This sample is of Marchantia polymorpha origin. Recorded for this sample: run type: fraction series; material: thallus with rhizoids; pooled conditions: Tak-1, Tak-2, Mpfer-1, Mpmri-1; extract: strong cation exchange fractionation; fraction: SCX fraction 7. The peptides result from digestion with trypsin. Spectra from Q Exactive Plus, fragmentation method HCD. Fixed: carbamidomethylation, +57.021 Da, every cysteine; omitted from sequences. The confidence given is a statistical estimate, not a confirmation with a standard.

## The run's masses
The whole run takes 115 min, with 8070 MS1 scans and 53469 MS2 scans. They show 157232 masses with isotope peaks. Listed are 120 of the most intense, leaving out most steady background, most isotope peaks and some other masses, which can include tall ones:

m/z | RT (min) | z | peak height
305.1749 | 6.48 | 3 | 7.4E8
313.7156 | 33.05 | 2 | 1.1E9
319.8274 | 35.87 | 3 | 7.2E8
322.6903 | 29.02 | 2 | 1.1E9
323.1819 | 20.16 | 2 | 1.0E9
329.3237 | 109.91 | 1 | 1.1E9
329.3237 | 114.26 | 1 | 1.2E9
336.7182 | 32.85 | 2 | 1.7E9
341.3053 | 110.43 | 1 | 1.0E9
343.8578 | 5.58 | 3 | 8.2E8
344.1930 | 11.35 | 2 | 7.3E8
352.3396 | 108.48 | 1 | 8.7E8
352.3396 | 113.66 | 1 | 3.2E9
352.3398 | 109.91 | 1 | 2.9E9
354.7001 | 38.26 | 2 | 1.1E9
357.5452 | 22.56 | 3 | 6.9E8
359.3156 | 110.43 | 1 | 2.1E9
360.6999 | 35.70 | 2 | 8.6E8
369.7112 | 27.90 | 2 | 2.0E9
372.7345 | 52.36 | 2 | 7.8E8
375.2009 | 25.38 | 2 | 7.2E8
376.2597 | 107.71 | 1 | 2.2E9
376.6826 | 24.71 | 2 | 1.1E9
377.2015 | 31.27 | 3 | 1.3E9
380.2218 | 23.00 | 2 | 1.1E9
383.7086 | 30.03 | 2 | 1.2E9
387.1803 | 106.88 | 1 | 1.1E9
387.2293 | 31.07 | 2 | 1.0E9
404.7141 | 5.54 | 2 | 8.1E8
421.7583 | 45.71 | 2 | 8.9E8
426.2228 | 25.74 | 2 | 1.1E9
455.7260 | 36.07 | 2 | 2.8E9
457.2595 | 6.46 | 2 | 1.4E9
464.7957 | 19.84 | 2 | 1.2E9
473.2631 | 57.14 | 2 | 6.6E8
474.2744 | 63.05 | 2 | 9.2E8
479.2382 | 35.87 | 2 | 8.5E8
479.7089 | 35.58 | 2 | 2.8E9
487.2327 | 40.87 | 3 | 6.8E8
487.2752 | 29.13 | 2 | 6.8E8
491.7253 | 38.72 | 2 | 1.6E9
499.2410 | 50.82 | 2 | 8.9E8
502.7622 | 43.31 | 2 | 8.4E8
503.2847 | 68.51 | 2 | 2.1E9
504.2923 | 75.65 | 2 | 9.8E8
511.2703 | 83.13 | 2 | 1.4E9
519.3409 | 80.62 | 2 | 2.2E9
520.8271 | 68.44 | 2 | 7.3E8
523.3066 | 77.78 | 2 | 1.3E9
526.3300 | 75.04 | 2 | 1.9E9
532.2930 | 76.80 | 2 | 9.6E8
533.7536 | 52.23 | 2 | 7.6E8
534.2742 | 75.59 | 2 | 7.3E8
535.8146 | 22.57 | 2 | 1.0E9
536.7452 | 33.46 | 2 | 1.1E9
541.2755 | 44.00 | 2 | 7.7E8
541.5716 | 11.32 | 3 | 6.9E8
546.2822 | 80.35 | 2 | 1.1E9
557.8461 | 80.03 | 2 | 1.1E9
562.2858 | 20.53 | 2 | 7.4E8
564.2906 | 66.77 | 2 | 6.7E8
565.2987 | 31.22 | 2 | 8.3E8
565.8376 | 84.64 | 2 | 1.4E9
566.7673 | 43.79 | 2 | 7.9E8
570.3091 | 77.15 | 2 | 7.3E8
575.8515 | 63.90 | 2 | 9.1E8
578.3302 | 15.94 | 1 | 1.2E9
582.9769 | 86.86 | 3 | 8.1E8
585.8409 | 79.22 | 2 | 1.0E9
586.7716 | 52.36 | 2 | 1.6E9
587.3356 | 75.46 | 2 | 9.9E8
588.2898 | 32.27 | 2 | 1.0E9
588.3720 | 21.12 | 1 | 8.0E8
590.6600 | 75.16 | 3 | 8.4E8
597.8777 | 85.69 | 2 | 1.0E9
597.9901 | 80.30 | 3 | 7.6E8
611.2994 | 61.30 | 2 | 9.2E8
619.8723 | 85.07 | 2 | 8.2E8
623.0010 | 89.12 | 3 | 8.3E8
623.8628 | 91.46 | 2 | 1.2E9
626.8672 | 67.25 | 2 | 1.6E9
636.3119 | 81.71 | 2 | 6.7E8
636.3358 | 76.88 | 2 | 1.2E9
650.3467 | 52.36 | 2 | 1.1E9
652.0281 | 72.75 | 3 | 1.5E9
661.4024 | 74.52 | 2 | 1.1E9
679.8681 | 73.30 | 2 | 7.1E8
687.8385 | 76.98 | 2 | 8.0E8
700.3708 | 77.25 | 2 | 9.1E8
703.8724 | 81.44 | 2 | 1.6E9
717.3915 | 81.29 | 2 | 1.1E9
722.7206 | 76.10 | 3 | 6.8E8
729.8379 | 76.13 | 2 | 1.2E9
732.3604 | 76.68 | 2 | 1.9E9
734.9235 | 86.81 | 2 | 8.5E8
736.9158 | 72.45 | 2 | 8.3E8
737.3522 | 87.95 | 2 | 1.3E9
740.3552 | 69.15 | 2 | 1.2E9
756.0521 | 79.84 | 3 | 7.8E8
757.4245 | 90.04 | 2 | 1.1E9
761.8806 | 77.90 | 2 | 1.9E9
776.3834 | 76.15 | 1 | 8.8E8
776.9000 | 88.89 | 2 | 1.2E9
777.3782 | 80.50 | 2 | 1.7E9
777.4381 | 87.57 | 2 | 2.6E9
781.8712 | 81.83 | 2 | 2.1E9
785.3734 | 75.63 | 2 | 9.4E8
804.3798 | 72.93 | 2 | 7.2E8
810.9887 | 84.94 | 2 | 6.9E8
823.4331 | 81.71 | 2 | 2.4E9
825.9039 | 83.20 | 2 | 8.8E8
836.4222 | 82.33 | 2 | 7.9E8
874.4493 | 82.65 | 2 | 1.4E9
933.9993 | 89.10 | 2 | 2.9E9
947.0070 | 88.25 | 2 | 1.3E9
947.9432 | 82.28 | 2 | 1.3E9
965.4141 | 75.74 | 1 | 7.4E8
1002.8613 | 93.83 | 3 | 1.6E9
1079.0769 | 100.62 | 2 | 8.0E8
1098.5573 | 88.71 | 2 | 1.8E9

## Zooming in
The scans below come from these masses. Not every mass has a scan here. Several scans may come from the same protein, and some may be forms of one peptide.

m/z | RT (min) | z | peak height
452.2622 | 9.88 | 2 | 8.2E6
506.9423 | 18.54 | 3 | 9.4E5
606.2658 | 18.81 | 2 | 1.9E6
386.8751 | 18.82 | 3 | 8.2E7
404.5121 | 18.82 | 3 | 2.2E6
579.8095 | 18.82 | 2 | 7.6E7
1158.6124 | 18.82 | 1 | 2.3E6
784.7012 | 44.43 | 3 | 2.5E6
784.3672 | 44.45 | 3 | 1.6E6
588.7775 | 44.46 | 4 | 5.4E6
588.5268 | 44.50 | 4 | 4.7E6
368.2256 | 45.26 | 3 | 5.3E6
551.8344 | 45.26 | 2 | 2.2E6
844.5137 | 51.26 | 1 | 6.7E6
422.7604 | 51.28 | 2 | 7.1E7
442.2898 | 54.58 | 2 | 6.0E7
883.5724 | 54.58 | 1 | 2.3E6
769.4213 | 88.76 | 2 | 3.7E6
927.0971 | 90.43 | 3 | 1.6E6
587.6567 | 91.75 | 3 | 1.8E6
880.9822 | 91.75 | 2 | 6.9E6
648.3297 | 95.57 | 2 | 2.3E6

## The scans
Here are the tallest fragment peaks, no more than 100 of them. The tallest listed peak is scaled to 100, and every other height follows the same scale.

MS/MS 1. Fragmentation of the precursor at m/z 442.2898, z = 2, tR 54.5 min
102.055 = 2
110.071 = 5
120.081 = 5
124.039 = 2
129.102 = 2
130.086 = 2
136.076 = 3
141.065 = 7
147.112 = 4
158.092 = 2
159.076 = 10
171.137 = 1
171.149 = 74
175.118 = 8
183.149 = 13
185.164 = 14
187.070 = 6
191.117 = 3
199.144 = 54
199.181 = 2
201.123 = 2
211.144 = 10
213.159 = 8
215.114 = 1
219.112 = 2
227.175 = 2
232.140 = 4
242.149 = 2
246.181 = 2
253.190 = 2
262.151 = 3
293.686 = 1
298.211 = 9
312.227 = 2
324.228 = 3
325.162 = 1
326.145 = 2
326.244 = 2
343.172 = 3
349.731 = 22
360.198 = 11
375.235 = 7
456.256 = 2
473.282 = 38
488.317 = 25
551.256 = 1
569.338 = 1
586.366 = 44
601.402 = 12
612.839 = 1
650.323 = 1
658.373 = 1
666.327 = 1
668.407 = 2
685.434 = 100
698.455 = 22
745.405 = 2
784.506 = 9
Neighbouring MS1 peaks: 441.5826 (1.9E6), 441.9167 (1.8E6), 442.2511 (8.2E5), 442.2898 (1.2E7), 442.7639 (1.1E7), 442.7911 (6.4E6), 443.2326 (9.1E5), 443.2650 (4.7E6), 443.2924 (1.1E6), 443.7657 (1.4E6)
Fragment assignments:
| m/z | ion |
|---|---|
| 175.118 | y1 |
| 232.140 | y2 |
| 360.198 | y3 |
| 473.282 | y4 |
| 586.366 | y5 |
| 293.686 | y5++ |
| 685.434 | y6 |
| 784.506 | y7 |
| 199.144 | b2 |
| 298.211 | b3 |
| 158.092 | y1-NH3 |
| 215.114 | y2-NH3 |
| 343.172 | y3-NH3 |
| 456.256 | y4-NH3 |
| 569.338 | y5-NH3 |
| 668.407 | y6-NH3 |
| 171.149 | a2 |
| 185.164 | int. VL-CO |
| 199.181 | int. LL-CO |
| 213.159 | int. VL |
| 227.175 | int. LL |
| 242.149 | int. LQ |
| 312.227 | int. VVL |
| 326.244 | int. VLL |
Best candidate: VVVLLQGR
Posterior probability: 99%
Another precursor seems to contribute: GEPLLLSR (2+, m/z 442.76): b2 187.070, y2 262.151, y3 375.235, y4 488.317, y5 601.402, y6 698.455

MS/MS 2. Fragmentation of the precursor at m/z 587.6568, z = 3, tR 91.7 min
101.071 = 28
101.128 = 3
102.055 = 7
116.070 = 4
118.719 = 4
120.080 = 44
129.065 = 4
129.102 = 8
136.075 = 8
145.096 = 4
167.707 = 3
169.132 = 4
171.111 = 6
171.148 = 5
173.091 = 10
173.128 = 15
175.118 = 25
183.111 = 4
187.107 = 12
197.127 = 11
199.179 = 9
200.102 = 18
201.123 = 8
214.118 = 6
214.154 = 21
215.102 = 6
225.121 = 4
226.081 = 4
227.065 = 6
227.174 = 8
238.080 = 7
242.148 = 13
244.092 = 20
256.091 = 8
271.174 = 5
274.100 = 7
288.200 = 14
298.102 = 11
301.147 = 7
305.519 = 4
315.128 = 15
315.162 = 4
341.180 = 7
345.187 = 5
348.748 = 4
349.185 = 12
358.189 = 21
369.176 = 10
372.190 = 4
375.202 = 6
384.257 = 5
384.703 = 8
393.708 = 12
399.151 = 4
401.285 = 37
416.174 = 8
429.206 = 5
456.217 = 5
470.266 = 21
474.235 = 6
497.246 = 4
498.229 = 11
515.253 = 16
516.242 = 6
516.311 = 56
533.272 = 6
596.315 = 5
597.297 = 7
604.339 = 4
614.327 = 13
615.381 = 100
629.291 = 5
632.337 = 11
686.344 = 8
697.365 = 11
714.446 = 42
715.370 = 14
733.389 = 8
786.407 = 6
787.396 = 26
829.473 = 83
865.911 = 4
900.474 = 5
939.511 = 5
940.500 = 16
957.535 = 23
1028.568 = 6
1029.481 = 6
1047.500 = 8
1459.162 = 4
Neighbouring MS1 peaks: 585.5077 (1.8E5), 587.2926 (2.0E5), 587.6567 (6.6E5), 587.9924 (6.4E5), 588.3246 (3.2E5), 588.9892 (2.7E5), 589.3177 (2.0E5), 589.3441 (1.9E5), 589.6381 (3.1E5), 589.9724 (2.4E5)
Fragment assignments:
| m/z | ion |
|---|---|
| 175.118 | y1 |
| 288.200 | y2 |
| 401.285 | y3 |
| 516.311 | y4 |
| 615.381 | y5 |
| 714.446 | y6 |
| 829.473 | y7 |
| 957.535 | y8 |
| 1028.568 | y9 |
| 242.148 | b2 |
| 533.272 | b5 |
| 632.337 | b6 |
| 733.389 | b7 |
| 1047.500 | b10 |
| 271.174 | y2-NH3 |
| 384.257 | y3-NH3 |
| 940.500 | y8-NH3 |
| 470.266 | y8-H2O++ |
| 225.121 | b2-NH3 |
| 372.190 | b3-NH3 |
| 515.253 | b5-H2O |
| 516.242 | b5-NH3 |
| 614.327 | b6-H2O |
| 715.370 | b7-H2O |
| 786.407 | b8-H2O |
| 787.396 | b8-NH3 |
| 101.071 | a1 |
| 214.154 | a2 |
| 604.339 | a6 |
| 145.096 | int. TA-CO |
| 173.091 | int. TA |
| 173.128 | int. VT-CO |
| 183.111 | int. VT-H2O |
| 187.107 | int. SV |
| 199.179 | int. II-CO |
| 200.102 | int. AQ |
| 201.123 | int. VT |
| 215.102 | int. DV |
| 227.174 | int. II |
| 244.092 | int. QD |
| 301.147 | int. TAQ |
| 315.128 | int. AQD |
| 416.174 | int. TAQD |
| 120.080 | Imm-F |
Best candidate: QIFGSVTAQDVVDIIR
Posterior probability: 99%

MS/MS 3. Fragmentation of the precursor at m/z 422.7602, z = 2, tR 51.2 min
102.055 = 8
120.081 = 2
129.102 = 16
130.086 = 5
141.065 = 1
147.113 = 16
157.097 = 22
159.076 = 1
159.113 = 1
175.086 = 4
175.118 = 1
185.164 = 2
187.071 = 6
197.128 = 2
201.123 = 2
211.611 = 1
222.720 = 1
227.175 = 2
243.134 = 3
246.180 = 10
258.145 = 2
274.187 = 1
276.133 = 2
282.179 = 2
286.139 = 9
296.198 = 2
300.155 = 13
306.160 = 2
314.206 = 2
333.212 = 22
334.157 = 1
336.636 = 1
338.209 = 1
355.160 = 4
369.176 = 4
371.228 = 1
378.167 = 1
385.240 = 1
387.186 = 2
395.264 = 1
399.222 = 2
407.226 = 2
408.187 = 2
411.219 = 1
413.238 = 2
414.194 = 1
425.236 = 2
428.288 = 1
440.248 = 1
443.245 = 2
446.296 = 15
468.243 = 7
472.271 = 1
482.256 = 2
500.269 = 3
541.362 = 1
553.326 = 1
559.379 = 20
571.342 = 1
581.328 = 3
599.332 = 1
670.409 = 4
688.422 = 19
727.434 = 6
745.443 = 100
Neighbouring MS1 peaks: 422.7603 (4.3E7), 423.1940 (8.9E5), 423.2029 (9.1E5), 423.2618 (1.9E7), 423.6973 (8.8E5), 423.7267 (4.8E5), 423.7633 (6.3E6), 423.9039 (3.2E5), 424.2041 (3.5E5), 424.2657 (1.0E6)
Fragment assignments:
| m/z | ion |
|---|---|
| 147.113 | y1 |
| 246.180 | y2 |
| 333.212 | y3 |
| 446.296 | y4 |
| 559.379 | y5 |
| 688.422 | y6 |
| 745.443 | y7 |
| 157.097 | b2 |
| 286.139 | b3 |
| 399.222 | b4 |
| 599.332 | b6 |
| 130.086 | y1-NH3 |
| 428.288 | y4-H2O |
| 670.409 | y6-H2O |
| 727.434 | y7-H2O |
| 581.328 | b6-H2O |
| 129.102 | a2 |
| 258.145 | a3 |
| 371.228 | a4 |
| 571.342 | a6 |
| 159.076 | int. GE-CO |
| 187.071 | int. GE |
| 201.123 | int. LS |
| 227.175 | int. LL |
| 243.134 | int. EL |
| 296.198 | int. LLS-H2O |
| 300.155 | int. GEL |
| 314.206 | int. LLS |
| 413.238 | int. GELL |
| 443.245 | int. ELLS |
| 102.055 | Imm-E |
Best candidate: VGELLSVK
Posterior probability: 99%

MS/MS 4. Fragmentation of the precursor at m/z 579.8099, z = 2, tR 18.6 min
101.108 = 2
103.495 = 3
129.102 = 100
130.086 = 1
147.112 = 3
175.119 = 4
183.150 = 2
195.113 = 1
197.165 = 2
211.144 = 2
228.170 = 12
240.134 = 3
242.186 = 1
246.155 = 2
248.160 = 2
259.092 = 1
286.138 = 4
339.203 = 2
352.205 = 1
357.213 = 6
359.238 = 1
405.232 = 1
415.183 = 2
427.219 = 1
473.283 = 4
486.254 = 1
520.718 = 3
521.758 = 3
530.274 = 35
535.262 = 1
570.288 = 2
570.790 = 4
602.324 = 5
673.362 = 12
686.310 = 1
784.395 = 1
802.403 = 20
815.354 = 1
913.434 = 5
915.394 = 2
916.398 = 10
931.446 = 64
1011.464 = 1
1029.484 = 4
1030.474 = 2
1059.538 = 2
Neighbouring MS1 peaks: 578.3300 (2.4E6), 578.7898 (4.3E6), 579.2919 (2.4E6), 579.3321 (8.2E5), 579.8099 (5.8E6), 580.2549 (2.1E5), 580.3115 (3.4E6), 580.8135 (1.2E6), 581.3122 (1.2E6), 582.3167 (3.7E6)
Fragment assignments:
| m/z | ion |
|---|---|
| 175.119 | y1 |
| 246.155 | y2 |
| 359.238 | y3 |
| 473.283 | y4 |
| 602.324 | y5 |
| 673.362 | y6 |
| 802.403 | y7 |
| 931.446 | y8 |
| 1059.538 | y9 |
| 530.274 | y9++ |
| 228.170 | b2 |
| 357.213 | b3 |
| 486.254 | b4 |
| 784.395 | y7-H2O |
| 913.434 | y8-H2O |
| 521.758 | y9-NH3++ |
| 211.144 | b2-NH3 |
| 339.203 | b3-H2O |
| 259.092 | int. EE |
| 101.108 | Imm-K |
Best candidate: VKEEAENIAR
Posterior probability: 99%

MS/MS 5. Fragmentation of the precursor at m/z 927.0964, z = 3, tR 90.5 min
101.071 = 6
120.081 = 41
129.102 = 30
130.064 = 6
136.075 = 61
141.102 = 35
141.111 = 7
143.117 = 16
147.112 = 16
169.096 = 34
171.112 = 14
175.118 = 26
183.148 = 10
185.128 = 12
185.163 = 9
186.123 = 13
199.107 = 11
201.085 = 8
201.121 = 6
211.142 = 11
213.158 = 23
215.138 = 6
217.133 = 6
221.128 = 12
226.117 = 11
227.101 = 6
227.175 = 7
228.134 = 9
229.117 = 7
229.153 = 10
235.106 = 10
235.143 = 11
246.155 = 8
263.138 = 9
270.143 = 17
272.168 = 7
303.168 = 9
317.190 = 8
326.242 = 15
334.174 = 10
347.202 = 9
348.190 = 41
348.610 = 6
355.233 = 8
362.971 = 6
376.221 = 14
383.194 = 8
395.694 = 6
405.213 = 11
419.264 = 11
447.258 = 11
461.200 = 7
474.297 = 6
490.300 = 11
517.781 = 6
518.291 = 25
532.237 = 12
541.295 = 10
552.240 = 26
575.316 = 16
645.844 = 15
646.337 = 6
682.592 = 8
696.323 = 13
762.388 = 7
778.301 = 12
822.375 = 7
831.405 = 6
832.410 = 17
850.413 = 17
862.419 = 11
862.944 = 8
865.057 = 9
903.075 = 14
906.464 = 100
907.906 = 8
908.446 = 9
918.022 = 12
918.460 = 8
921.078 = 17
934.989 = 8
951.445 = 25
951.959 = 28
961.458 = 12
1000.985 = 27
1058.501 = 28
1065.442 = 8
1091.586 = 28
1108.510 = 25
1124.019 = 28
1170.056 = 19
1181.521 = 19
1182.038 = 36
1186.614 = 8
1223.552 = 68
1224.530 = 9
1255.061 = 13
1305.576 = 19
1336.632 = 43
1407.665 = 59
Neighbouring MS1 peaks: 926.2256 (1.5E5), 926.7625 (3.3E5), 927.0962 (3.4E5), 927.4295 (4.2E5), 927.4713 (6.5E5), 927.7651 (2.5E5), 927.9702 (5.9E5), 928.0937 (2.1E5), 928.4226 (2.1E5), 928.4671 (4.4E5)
Fragment assignments:
| m/z | ion |
|---|---|
| 175.118 | y1 |
| 246.155 | y2 |
| 317.190 | y3 |
| 696.323 | y6 |
| 405.213 | y7++ |
| 906.464 | y8 |
| 517.781 | y9++ |
| 1091.586 | y10 |
| 645.844 | y12++ |
| 850.413 | y15++ |
| 951.445 | y17++ |
| 1000.985 | y18++ |
| 1058.501 | y19++ |
| 1124.019 | y20++ |
| 1181.521 | y21++ |
| 1255.061 | y22++ |
| 1305.576 | y23++ |
| 903.075 | y24+++ |
| 169.096 | b2 |
| 270.143 | b3 |
| 532.237 | b5 |
| 778.301 | b7 |
| 141.102 | a2 |
| 921.078 | parent-NH3+++ |
| 461.200 | int. PTFD |
| 101.071 | Imm-Q |
| 120.081 | Imm-F |
| 136.075 | Imm-Y |
Best candidate: APTFDMDVSDFFDAQGKPISYEAAR at M+1
Posterior probability: 99%

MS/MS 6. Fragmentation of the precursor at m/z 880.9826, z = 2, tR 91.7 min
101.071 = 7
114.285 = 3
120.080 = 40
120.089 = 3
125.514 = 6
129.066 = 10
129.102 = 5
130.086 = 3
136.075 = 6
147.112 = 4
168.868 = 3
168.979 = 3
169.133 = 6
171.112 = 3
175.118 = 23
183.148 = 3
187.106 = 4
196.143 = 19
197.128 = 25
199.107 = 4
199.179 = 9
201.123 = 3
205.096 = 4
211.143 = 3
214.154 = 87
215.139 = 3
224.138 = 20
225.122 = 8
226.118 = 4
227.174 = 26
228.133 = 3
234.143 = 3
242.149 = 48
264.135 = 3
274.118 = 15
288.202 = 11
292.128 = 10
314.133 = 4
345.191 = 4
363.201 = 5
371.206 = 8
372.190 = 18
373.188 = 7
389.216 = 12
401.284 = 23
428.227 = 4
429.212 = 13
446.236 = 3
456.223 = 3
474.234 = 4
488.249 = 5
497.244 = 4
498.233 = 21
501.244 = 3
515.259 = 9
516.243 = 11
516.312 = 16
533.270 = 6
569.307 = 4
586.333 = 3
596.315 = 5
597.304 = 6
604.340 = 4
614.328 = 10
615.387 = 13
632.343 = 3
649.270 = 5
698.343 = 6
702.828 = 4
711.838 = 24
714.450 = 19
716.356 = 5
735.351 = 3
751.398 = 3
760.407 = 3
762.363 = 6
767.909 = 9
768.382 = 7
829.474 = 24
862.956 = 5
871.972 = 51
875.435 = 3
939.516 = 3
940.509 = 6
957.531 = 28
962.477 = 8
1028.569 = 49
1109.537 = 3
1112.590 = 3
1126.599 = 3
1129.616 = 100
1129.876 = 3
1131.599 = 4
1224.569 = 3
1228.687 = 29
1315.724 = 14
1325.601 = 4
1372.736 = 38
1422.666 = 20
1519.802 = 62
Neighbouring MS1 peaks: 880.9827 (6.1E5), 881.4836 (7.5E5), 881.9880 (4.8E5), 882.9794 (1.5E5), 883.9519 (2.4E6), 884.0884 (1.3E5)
Same neutral mass as scan 2, in a different charge state and at about the same time. Recurring here: scan 2's y1, y2, y3, y4, y6, y7, y8 and y9.
Fragment assignments:
| m/z | ion |
|---|---|
| 175.118 | y1 |
| 288.202 | y2 |
| 401.284 | y3 |
| 516.312 | y4 |
| 714.450 | y6 |
| 829.474 | y7 |
| 957.531 | y8 |
| 1028.569 | y9 |
| 1129.616 | y10 |
| 1228.687 | y11 |
| 1315.724 | y12 |
| 1372.736 | y13 |
| 1519.802 | y14 |
| 760.407 | y14++ |
| 242.149 | b2 |
| 389.216 | b3 |
| 446.236 | b4 |
| 533.270 | b5 |
| 632.343 | b6 |
| 939.516 | y8-H2O |
| 940.509 | y8-NH3 |
| 1112.590 | y10-NH3 |
| 751.398 | y14-H2O++ |
| 224.138 | b2-H2O |
| 225.122 | b2-NH3 |
| 371.206 | b3-H2O |
| 372.190 | b3-NH3 |
| 428.227 | b4-H2O |
| 429.212 | b4-NH3 |
| 515.259 | b5-H2O |
| 516.243 | b5-NH3 |
| 614.328 | b6-H2O |
| 716.356 | b7-NH3 |
| 101.071 | a1 |
| 214.154 | a2 |
| 604.340 | a6 |
| 871.972 | parent-H2O++ |
| 187.106 | int. SV |
| 199.179 | int. II-CO |
| 201.123 | int. VT |
| 205.096 | int. FG |
| 227.174 | int. II |
| 274.118 | int. FGS-H2O |
| 292.128 | int. FGS |
| 120.080 | Imm-F |
Best candidate: QIFGSVTAQDVVDIIR
Posterior probability: 99%

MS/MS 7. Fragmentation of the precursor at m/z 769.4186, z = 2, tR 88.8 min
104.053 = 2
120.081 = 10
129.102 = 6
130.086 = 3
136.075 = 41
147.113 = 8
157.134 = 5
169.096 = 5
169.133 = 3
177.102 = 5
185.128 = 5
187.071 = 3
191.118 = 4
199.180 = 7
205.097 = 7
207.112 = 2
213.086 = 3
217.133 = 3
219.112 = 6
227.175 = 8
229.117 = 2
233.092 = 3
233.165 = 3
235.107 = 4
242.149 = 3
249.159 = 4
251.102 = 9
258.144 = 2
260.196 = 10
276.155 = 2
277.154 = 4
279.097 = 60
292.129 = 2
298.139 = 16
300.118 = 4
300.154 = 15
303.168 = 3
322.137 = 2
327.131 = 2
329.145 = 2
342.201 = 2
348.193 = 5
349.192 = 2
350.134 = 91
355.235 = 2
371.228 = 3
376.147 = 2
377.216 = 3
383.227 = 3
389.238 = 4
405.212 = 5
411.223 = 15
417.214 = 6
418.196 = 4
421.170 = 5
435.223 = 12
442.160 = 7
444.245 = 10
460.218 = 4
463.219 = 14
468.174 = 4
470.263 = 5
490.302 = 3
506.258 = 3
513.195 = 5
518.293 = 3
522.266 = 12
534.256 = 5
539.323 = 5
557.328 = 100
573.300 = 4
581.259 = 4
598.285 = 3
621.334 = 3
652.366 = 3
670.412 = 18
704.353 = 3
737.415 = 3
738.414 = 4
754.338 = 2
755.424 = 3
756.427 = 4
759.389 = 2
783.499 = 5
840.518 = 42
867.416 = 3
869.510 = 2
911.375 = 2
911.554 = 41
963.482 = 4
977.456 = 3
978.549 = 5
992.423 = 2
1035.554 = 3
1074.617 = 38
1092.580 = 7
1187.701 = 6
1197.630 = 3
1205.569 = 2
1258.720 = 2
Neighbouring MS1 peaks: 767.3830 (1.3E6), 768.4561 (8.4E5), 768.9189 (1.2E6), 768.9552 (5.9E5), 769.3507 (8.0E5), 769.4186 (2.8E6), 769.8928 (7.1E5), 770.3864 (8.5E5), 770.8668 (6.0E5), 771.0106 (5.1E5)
Fragment assignments:
| m/z | ion |
|---|---|
| 147.113 | y1 |
| 260.196 | y2 |
| 389.238 | y3 |
| 557.328 | y5 |
| 670.412 | y6 |
| 783.499 | y7 |
| 840.518 | y8 |
| 911.554 | y9 |
| 1074.617 | y10 |
| 1187.701 | y11 |
| 279.097 | b2 |
| 350.134 | b3 |
| 463.219 | b4 |
| 754.338 | b7 |
| 867.416 | b8 |
| 129.102 | y1-H2O |
| 130.086 | y1-NH3 |
| 371.228 | y3-H2O |
| 539.323 | y5-H2O |
| 251.102 | a2 |
| 322.137 | a3 |
| 435.223 | a4 |
| 157.134 | int. AL-CO |
| 169.096 | int. PA |
| 185.128 | int. AL |
| 187.071 | int. DA |
| 199.180 | int. LI-CO |
| 207.112 | int. YA-CO |
| 227.175 | int. LI |
| 235.107 | int. YA |
| 242.149 | int. AGL |
| 249.159 | int. LY-CO |
| 277.154 | int. LY |
| 292.129 | int. YAG |
| 298.139 | int. PAE |
| 300.154 | int. DAL |
| 348.193 | int. ALY |
| 355.235 | int. AGLI |
| 405.212 | int. LYAG |
| 411.223 | int. IPAE |
| 136.075 | Imm-Y |
Best candidate: YDALYAGLIPAELK at M+1
Posterior probability: 99%

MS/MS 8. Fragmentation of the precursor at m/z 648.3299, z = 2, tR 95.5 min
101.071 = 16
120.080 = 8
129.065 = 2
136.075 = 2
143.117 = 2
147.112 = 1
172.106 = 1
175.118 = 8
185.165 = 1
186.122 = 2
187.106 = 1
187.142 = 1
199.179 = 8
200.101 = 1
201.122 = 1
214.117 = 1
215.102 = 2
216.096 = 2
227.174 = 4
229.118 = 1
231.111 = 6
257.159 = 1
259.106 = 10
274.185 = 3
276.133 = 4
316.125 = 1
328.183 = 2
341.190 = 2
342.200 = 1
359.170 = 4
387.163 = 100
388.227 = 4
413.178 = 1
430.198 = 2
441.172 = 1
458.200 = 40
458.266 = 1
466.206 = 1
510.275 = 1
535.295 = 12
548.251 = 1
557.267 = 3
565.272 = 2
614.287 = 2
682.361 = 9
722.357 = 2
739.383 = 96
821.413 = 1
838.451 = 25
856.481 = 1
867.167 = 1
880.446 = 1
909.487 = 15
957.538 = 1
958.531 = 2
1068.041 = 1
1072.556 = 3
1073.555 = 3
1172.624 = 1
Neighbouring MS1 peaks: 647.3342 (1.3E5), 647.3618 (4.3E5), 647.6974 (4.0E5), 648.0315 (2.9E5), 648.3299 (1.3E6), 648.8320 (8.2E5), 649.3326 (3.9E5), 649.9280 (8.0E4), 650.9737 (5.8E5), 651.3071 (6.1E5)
Fragment assignments:
| m/z | ion |
|---|---|
| 175.118 | y1 |
| 274.185 | y2 |
| 388.227 | y3 |
| 535.295 | y4 |
| 682.361 | y5 |
| 739.383 | y6 |
| 838.451 | y7 |
| 909.487 | y8 |
| 259.106 | b2 |
| 387.163 | b3 |
| 458.200 | b4 |
| 557.267 | b5 |
| 614.287 | b6 |
| 257.159 | y2-NH3 |
| 722.357 | y6-NH3 |
| 441.172 | b4-NH3 |
| 231.111 | a2 |
| 359.170 | a3 |
| 172.106 | int. QA-CO |
| 186.122 | int. NV-CO |
| 200.101 | int. QA |
| 214.117 | int. NV |
| 276.133 | int. FQ |
| 466.206 | int. GFFN |
| 101.071 | Imm-Q |
| 120.080 | Imm-F |
Best candidate: (-17.03)-QFQAVGFFNVR
Posterior probability: 99%

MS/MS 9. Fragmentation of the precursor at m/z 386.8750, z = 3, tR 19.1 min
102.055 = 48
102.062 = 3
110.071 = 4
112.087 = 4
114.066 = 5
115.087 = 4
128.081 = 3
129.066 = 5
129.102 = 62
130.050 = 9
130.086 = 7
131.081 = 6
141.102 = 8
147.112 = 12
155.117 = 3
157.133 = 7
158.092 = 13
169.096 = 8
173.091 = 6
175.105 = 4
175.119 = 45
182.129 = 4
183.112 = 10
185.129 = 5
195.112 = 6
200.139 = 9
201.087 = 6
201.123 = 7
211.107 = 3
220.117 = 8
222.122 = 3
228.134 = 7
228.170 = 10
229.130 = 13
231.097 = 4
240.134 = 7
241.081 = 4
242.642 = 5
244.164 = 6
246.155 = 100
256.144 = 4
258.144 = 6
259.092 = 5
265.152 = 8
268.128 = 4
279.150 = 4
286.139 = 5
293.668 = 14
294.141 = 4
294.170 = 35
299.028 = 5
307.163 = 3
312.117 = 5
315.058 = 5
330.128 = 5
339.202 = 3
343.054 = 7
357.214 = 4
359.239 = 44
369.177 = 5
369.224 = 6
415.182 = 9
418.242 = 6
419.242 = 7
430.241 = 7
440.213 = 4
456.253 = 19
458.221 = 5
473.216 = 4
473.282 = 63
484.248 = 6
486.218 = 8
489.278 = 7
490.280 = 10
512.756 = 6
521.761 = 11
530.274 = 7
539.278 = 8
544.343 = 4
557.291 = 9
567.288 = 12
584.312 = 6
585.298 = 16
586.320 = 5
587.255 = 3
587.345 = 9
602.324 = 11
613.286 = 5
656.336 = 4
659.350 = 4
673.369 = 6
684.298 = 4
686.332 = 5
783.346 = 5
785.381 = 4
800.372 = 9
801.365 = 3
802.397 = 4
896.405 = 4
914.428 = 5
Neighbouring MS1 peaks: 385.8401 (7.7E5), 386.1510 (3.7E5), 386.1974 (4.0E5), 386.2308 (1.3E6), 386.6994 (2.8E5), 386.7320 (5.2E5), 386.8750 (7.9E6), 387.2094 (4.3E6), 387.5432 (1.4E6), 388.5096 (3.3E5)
Same neutral mass as scan 4, at another charge and at about the same time. Shared peaks include that scan's b3, y1, y2, y3, y4, y5, y7 and y9++.
Fragment assignments:
| m/z | ion |
|---|---|
| 175.119 | y1 |
| 246.155 | y2 |
| 359.239 | y3 |
| 473.282 | y4 |
| 602.324 | y5 |
| 802.397 | y7 |
| 530.274 | y9++ |
| 228.170 | b2 |
| 357.214 | b3 |
| 557.291 | b5 |
| 279.150 | b5++ |
| 686.332 | b6 |
| 800.372 | b7 |
| 158.092 | y1-NH3 |
| 229.130 | y2-NH3 |
| 456.253 | y4-NH3 |
| 584.312 | y5-H2O |
| 585.298 | y5-NH3 |
| 656.336 | y6-NH3 |
| 785.381 | y7-NH3 |
| 521.761 | y9-NH3++ |
| 339.202 | b3-H2O |
| 539.278 | b5-H2O |
| 783.346 | b7-NH3 |
| 157.133 | int. IA-CO |
| 173.091 | int. EA-CO |
| 185.129 | int. IA |
| 200.139 | int. NI-CO |
| 201.087 | int. EA |
| 228.134 | int. NI |
| 231.097 | int. EE-CO |
| 240.134 | int. KE-H2O |
| 241.081 | int. EE-H2O |
| 258.144 | int. KE |
| 259.092 | int. EE |
| 312.117 | int. EEA-H2O |
| 330.128 | int. EEA |
| 458.221 | int. KEEA |
| 102.055 | Imm-E |
| 112.087 | Imm-R-NH3 |
Best candidate: VKEEAENIAR
Posterior probability: 99%

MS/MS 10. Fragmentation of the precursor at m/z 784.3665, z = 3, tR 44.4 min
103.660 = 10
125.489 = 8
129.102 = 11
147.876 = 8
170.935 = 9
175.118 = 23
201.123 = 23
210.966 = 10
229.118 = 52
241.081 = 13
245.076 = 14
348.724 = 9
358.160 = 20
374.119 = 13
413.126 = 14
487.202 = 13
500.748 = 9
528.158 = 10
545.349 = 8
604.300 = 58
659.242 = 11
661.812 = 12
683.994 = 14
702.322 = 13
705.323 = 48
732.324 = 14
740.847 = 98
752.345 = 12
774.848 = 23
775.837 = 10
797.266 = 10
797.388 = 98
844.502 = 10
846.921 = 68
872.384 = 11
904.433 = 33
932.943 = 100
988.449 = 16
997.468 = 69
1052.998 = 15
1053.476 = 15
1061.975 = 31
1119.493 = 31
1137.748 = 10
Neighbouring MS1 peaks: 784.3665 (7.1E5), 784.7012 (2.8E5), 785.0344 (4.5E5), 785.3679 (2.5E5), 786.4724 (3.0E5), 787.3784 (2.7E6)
Fragment assignments:
| m/z | ion |
|---|---|
| 175.118 | y1 |
| 604.300 | y10++ |
| 661.812 | y11++ |
| 705.323 | y12++ |
| 740.847 | y13++ |
| 797.388 | y14++ |
| 846.921 | y15++ |
| 904.433 | y16++ |
| 932.943 | y17++ |
| 997.468 | y18++ |
| 1061.975 | y19++ |
| 1119.493 | y20++ |
| 229.118 | b2 |
| 358.160 | b3 |
| 487.202 | b4 |
| 659.242 | b6 |
| 732.324 | y13-NH3++ |
| 988.449 | y18-H2O++ |
| 1053.476 | y19-NH3++ |
| 201.123 | a2 |
| 245.076 | int. DE |
| 374.119 | int. DEE |
Best candidate: LDEEGDVLASDHADRPQAQER
Posterior probability: 99%

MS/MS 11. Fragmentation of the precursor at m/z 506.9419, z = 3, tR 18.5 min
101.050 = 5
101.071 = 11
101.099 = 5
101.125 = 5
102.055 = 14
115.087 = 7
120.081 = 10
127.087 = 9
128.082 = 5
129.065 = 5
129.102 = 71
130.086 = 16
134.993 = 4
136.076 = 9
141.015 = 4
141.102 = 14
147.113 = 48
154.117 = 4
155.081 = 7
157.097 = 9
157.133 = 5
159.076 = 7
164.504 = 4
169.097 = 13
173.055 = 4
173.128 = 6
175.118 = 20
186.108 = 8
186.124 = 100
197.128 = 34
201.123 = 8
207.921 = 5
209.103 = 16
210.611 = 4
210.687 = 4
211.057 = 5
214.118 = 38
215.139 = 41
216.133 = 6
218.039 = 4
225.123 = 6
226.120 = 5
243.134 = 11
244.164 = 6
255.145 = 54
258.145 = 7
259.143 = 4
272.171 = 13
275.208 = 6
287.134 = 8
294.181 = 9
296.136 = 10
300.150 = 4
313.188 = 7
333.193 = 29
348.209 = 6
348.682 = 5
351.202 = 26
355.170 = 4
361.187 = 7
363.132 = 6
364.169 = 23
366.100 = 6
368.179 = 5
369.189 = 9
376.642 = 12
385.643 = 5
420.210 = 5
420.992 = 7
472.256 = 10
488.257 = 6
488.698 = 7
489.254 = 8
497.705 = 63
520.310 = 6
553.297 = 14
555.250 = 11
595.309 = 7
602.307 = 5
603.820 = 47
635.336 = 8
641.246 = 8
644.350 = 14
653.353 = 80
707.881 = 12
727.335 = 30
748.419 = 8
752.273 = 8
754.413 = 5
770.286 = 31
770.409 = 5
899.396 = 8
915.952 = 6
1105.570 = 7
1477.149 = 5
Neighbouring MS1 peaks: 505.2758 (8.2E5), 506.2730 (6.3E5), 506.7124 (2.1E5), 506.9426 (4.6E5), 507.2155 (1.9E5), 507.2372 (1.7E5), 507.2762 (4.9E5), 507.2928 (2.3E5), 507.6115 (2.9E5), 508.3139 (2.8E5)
Fragment assignments:
| m/z | ion |
|---|---|
| 147.113 | y1 |
| 275.208 | y2 |
| 520.310 | y5 |
| 635.336 | y6 |
| 748.419 | y7 |
| 553.297 | y10++ |
| 603.820 | y11++ |
| 653.353 | y12++ |
| 214.118 | b2 |
| 313.188 | b3 |
| 129.102 | y1-H2O |
| 130.086 | y1-NH3 |
| 595.309 | y11-NH3++ |
| 644.350 | y12-H2O++ |
| 186.124 | a2 |
Best candidate: NVVTNDKLDGTSKK
Posterior probability: 99%

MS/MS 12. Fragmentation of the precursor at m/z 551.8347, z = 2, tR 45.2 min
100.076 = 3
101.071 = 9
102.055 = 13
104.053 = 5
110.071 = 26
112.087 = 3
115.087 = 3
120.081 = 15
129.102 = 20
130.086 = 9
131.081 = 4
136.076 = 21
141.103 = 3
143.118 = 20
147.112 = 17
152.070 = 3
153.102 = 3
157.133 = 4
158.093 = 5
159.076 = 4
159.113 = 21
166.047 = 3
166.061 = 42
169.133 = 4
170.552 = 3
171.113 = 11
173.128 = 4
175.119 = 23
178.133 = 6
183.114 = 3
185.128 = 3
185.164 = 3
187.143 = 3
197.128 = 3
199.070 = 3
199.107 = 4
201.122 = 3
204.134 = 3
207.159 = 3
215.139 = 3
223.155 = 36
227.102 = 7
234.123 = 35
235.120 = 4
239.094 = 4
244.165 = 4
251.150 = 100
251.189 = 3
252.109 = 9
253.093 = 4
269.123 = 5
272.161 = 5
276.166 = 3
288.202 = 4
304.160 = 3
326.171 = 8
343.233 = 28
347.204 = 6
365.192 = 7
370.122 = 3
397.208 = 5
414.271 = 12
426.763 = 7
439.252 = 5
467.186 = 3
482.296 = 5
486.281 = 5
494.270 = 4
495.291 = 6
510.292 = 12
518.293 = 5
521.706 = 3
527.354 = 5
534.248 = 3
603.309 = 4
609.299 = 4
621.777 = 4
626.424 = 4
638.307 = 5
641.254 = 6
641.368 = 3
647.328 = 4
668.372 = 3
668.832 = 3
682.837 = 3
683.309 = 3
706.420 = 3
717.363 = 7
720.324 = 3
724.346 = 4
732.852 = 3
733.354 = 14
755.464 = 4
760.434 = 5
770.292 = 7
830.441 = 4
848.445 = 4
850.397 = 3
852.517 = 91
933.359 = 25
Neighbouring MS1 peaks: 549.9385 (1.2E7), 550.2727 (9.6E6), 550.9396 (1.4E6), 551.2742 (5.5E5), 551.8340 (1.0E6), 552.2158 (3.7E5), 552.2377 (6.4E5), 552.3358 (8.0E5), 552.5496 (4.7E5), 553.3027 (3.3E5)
Fragment assignments:
| m/z | ion |
|---|---|
| 147.112 | y1 |
| 343.233 | y3 |
| 414.271 | y4 |
| 527.354 | y5 |
| 626.424 | y6 |
| 755.464 | y7 |
| 852.517 | y8 |
| 426.763 | y8++ |
| 495.291 | y9++ |
| 251.150 | b2 |
| 760.434 | b7 |
| 129.102 | y1-H2O |
| 130.086 | y1-NH3 |
| 223.155 | a2 |
| 326.171 | int. PEV |
| 439.252 | int. PEVI |
| 510.292 | int. PEVIA |
| 102.055 | Imm-E |
| 110.071 | Imm-H |
Best candidate: LHPEVIAPVK
Posterior probability: 99%

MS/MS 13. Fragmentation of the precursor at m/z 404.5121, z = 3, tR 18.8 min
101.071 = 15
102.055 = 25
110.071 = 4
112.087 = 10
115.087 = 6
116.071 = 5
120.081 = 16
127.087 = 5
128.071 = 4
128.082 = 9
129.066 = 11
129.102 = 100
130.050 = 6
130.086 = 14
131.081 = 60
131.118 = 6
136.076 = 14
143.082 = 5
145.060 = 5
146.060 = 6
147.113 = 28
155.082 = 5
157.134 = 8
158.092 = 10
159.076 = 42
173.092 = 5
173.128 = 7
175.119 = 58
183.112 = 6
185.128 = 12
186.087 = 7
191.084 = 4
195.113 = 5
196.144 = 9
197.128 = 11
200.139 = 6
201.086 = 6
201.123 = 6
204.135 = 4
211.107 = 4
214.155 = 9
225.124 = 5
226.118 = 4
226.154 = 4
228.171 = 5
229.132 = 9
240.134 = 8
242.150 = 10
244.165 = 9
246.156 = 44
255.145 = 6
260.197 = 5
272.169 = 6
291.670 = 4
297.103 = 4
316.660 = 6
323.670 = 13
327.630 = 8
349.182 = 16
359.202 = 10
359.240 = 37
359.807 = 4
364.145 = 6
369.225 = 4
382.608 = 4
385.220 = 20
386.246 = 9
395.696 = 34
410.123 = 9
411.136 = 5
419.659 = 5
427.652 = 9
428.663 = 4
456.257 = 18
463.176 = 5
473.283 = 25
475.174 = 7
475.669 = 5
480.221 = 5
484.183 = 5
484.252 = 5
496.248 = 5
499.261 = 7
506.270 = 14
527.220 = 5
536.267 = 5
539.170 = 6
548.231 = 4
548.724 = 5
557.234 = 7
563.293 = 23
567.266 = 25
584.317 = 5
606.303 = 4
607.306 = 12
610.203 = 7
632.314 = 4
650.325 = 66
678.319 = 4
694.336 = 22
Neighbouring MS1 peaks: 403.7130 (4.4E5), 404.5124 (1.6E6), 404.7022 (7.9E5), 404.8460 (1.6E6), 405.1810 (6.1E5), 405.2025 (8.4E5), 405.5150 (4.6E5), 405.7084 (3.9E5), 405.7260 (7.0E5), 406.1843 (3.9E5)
Relative to scan 4, the neutral mass is about 52.91 Da heavier. The peaks in common include scan 4's b2, y1, y2, y3 and y4. Moved by the same mass: scan 4's b3 to 410.123, b4 to 539.170.
Fragment assignments:
| m/z | ion |
|---|---|
| 175.119 | y1 |
| 246.156 | y2 |
| 359.240 | y3 |
| 473.283 | y4 |
| 228.171 | b2 |
| 410.123 | b3 |
| 539.170 | b4 |
| 610.203 | b5 |
| 158.092 | y1-NH3 |
| 229.132 | y2-NH3 |
| 456.257 | y4-NH3 |
| 584.317 | y5-H2O |
| 475.174 | b8-NH3++ |
| 102.055 | Imm-E |
| 112.087 | Imm-R-NH3 |
Best candidate: VKEEAENIAR and an iron(III) ion in place of three protons (+52.911 Da), position not fixed by the fragments
Posterior probability: 90%

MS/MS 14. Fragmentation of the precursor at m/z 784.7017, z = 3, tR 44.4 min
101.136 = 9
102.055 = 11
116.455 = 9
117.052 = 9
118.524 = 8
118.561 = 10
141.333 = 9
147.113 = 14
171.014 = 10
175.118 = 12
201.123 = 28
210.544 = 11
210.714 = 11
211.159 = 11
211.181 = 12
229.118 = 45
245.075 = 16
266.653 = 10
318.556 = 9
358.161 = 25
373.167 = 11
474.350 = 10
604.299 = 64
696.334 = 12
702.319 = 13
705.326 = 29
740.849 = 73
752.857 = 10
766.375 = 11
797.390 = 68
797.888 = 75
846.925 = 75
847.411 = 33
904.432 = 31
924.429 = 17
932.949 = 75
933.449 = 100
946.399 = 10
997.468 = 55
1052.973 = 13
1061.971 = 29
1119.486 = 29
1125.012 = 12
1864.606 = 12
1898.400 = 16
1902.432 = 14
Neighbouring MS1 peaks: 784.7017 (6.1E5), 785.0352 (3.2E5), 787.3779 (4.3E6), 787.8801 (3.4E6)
Fragment assignments:
| m/z | ion |
|---|---|
| 175.118 | y1 |
| 604.299 | y10++ |
| 705.326 | y12++ |
| 740.849 | y13++ |
| 797.390 | y14++ |
| 846.925 | y15++ |
| 904.432 | y16++ |
| 932.949 | y17++ |
| 997.468 | y18++ |
| 1119.486 | y20++ |
| 229.118 | b2 |
| 358.161 | b3 |
| 696.334 | y12-H2O++ |
| 1052.973 | y19-H2O++ |
| 924.429 | b9-H2O |
| 201.123 | a2 |
| 245.075 | int. DE |
| 102.055 | Imm-E |
| 797.888 | y14++ isotope |
| 933.449 | y17++ isotope |
Best candidate: LDEEGDVLASDHADRPQAQER at M+1
Posterior probability: 99%

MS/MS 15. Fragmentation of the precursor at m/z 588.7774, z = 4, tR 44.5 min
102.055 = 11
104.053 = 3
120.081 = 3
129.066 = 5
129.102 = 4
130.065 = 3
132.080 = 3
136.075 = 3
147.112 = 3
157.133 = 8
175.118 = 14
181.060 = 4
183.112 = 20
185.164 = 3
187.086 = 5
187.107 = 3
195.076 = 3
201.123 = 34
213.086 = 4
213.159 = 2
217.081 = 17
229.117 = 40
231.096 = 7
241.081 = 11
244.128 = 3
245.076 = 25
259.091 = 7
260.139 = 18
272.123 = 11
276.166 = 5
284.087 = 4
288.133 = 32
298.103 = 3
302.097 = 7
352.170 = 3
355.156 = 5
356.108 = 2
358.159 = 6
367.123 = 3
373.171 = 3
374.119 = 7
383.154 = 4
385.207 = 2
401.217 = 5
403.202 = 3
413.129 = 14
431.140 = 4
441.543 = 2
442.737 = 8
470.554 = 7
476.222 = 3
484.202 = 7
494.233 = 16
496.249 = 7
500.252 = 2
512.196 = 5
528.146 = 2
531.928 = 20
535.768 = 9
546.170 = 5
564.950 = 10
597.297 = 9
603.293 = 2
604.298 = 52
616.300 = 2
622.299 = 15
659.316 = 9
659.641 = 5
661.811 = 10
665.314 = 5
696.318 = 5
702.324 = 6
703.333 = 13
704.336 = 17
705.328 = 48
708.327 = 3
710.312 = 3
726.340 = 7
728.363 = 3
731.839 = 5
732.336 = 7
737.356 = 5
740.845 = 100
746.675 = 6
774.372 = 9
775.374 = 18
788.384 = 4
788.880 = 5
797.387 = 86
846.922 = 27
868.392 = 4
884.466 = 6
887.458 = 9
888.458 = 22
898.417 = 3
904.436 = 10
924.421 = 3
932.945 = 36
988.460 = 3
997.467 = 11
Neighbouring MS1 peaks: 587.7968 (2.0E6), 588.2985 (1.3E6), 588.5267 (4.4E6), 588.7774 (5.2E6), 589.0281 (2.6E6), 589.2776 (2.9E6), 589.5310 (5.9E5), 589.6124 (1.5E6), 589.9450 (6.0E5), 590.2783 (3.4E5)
Fragment assignments:
| m/z | ion |
|---|---|
| 175.118 | y1 |
| 728.363 | y6 |
| 884.466 | y7 |
| 442.737 | y7++ |
| 500.252 | y8++ |
| 535.768 | y9++ |
| 604.298 | y10++ |
| 403.202 | y10+++ |
| 661.811 | y11++ |
| 441.543 | y11+++ |
| 705.328 | y12++ |
| 470.554 | y12+++ |
| 740.845 | y13++ |
| 494.233 | y13+++ |
| 797.387 | y14++ |
| 531.928 | y14+++ |
| 846.922 | y15++ |
| 564.950 | y15+++ |
| 904.436 | y16++ |
| 603.293 | y16+++ |
| 932.945 | y17++ |
| 622.299 | y17+++ |
| 997.467 | y18++ |
| 665.314 | y18+++ |
| 708.327 | y19+++ |
| 746.675 | y20+++ |
| 229.117 | b2 |
| 358.159 | b3 |
| 696.318 | y12-H2O++ |
| 731.839 | y13-H2O++ |
| 732.336 | y13-NH3++ |
| 788.384 | y14-H2O++ |
| 788.880 | y14-NH3++ |
| 988.460 | y18-H2O++ |
| 924.421 | b9-H2O |
| 201.123 | a2 |
| 185.164 | int. VL-CO |
| 213.159 | int. VL |
| 217.081 | int. DE-CO |
| 231.096 | int. EE-CO |
| 241.081 | int. EE-H2O |
| 245.076 | int. DE |
| 259.091 | int. EE |
| 272.123 | int. GDV |
| 284.087 | int. EGD-H2O |
| 302.097 | int. EGD |
| 356.108 | int. DEE-H2O |
| 374.119 | int. DEE |
| 385.207 | int. GDVL |
| 431.140 | int. DEEG |
| 102.055 | Imm-E |
Best candidate: LDEEGDVLASDHADRPQAQER at M+1
Posterior probability: 99%

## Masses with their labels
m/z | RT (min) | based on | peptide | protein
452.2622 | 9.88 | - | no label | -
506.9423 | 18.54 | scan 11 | NVVTNDKLDGTSKK | 60S ribosomal protein L27 (A0A176WHH2)
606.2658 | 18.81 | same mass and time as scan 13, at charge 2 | VKEEAENIAR and an iron(III) ion in place of three protons (+52.911 Da), position not fixed by the fragments | Large ribosomal subunit protein bL9c (A0A176VQT9)
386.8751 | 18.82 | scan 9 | VKEEAENIAR | Large ribosomal subunit protein bL9c (A0A176VQT9)
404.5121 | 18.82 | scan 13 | VKEEAENIAR with an iron(III) ion in place of three protons (+52.911 Da) (unlocalised) | Large ribosomal subunit protein bL9c (A0A176VQT9)
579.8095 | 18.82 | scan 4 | VKEEAENIAR | Large ribosomal subunit protein bL9c (A0A176VQT9)
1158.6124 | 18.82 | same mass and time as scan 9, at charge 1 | VKEEAENIAR | Large ribosomal subunit protein bL9c (A0A176VQT9)
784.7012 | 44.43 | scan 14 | LDEEGDVLASDHADRPQAQER at M+1 | L-arabinokinase (A0A176VHR8)
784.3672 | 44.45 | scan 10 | LDEEGDVLASDHADRPQAQER | L-arabinokinase (A0A176VHR8)
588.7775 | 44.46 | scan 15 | LDEEGDVLASDHADRPQAQER at M+1 | L-arabinokinase (A0A176VHR8)
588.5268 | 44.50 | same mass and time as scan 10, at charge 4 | LDEEGDVLASDHADRPQAQER | L-arabinokinase (A0A176VHR8)
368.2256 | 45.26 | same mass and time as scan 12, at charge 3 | LHPEVIAPVK | Large ribosomal subunit protein bL9c (A0A176VQT9)
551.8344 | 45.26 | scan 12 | LHPEVIAPVK | Large ribosomal subunit protein bL9c (A0A176VQT9)
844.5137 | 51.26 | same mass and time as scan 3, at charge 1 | VGELLSVK | Large ribosomal subunit protein bL9c (A0A176VQT9)
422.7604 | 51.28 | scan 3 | VGELLSVK | Large ribosomal subunit protein bL9c (A0A176VQT9)
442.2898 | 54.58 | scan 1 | VVVLLQGR | 60S ribosomal protein L27 (A0A176WHH2)
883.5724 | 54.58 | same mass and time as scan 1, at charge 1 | VVVLLQGR | 60S ribosomal protein L27 (A0A176WHH2)
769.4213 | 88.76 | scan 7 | YDALYAGLIPAELK at M+1 | L-arabinokinase (A0A176VHR8)
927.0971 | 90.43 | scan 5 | APTFDMDVSDFFDAQGKPISYEAAR at M+1 | L-arabinokinase (A0A176VHR8)
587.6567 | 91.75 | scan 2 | QIFGSVTAQDVVDIIR | Large ribosomal subunit protein bL9c (A0A176VQT9)
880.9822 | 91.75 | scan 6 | QIFGSVTAQDVVDIIR | Large ribosomal subunit protein bL9c (A0A176VQT9)
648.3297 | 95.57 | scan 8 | (-17.03)-QFQAVGFFNVR | Large ribosomal subunit protein bL9c (A0A176VQT9)

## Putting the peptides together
- Scans 1 and 11: 2 peptides of 60S ribosomal protein L27 (AXG93_2278s1100, A0A176WHH2). These scans cover residues 10-17 and 93-106 of its 135 residues.
- Scans 2, 3, 4, 6, 8, 9, 12 and 13: 5 peptides of Large ribosomal subunit protein bL9c (AXG93_620s1260, A0A176VQT9). These scans cover residues 73-80, 119-139, 147-162 and 191-200 of its 206 residues.
- Scans 5, 7, 10, 14 and 15: 3 peptides of L-arabinokinase (AXG93_1130s1240, A0A176VHR8). These scans cover residues 581-601, 710-734 and 950-963 of its 1143 residues.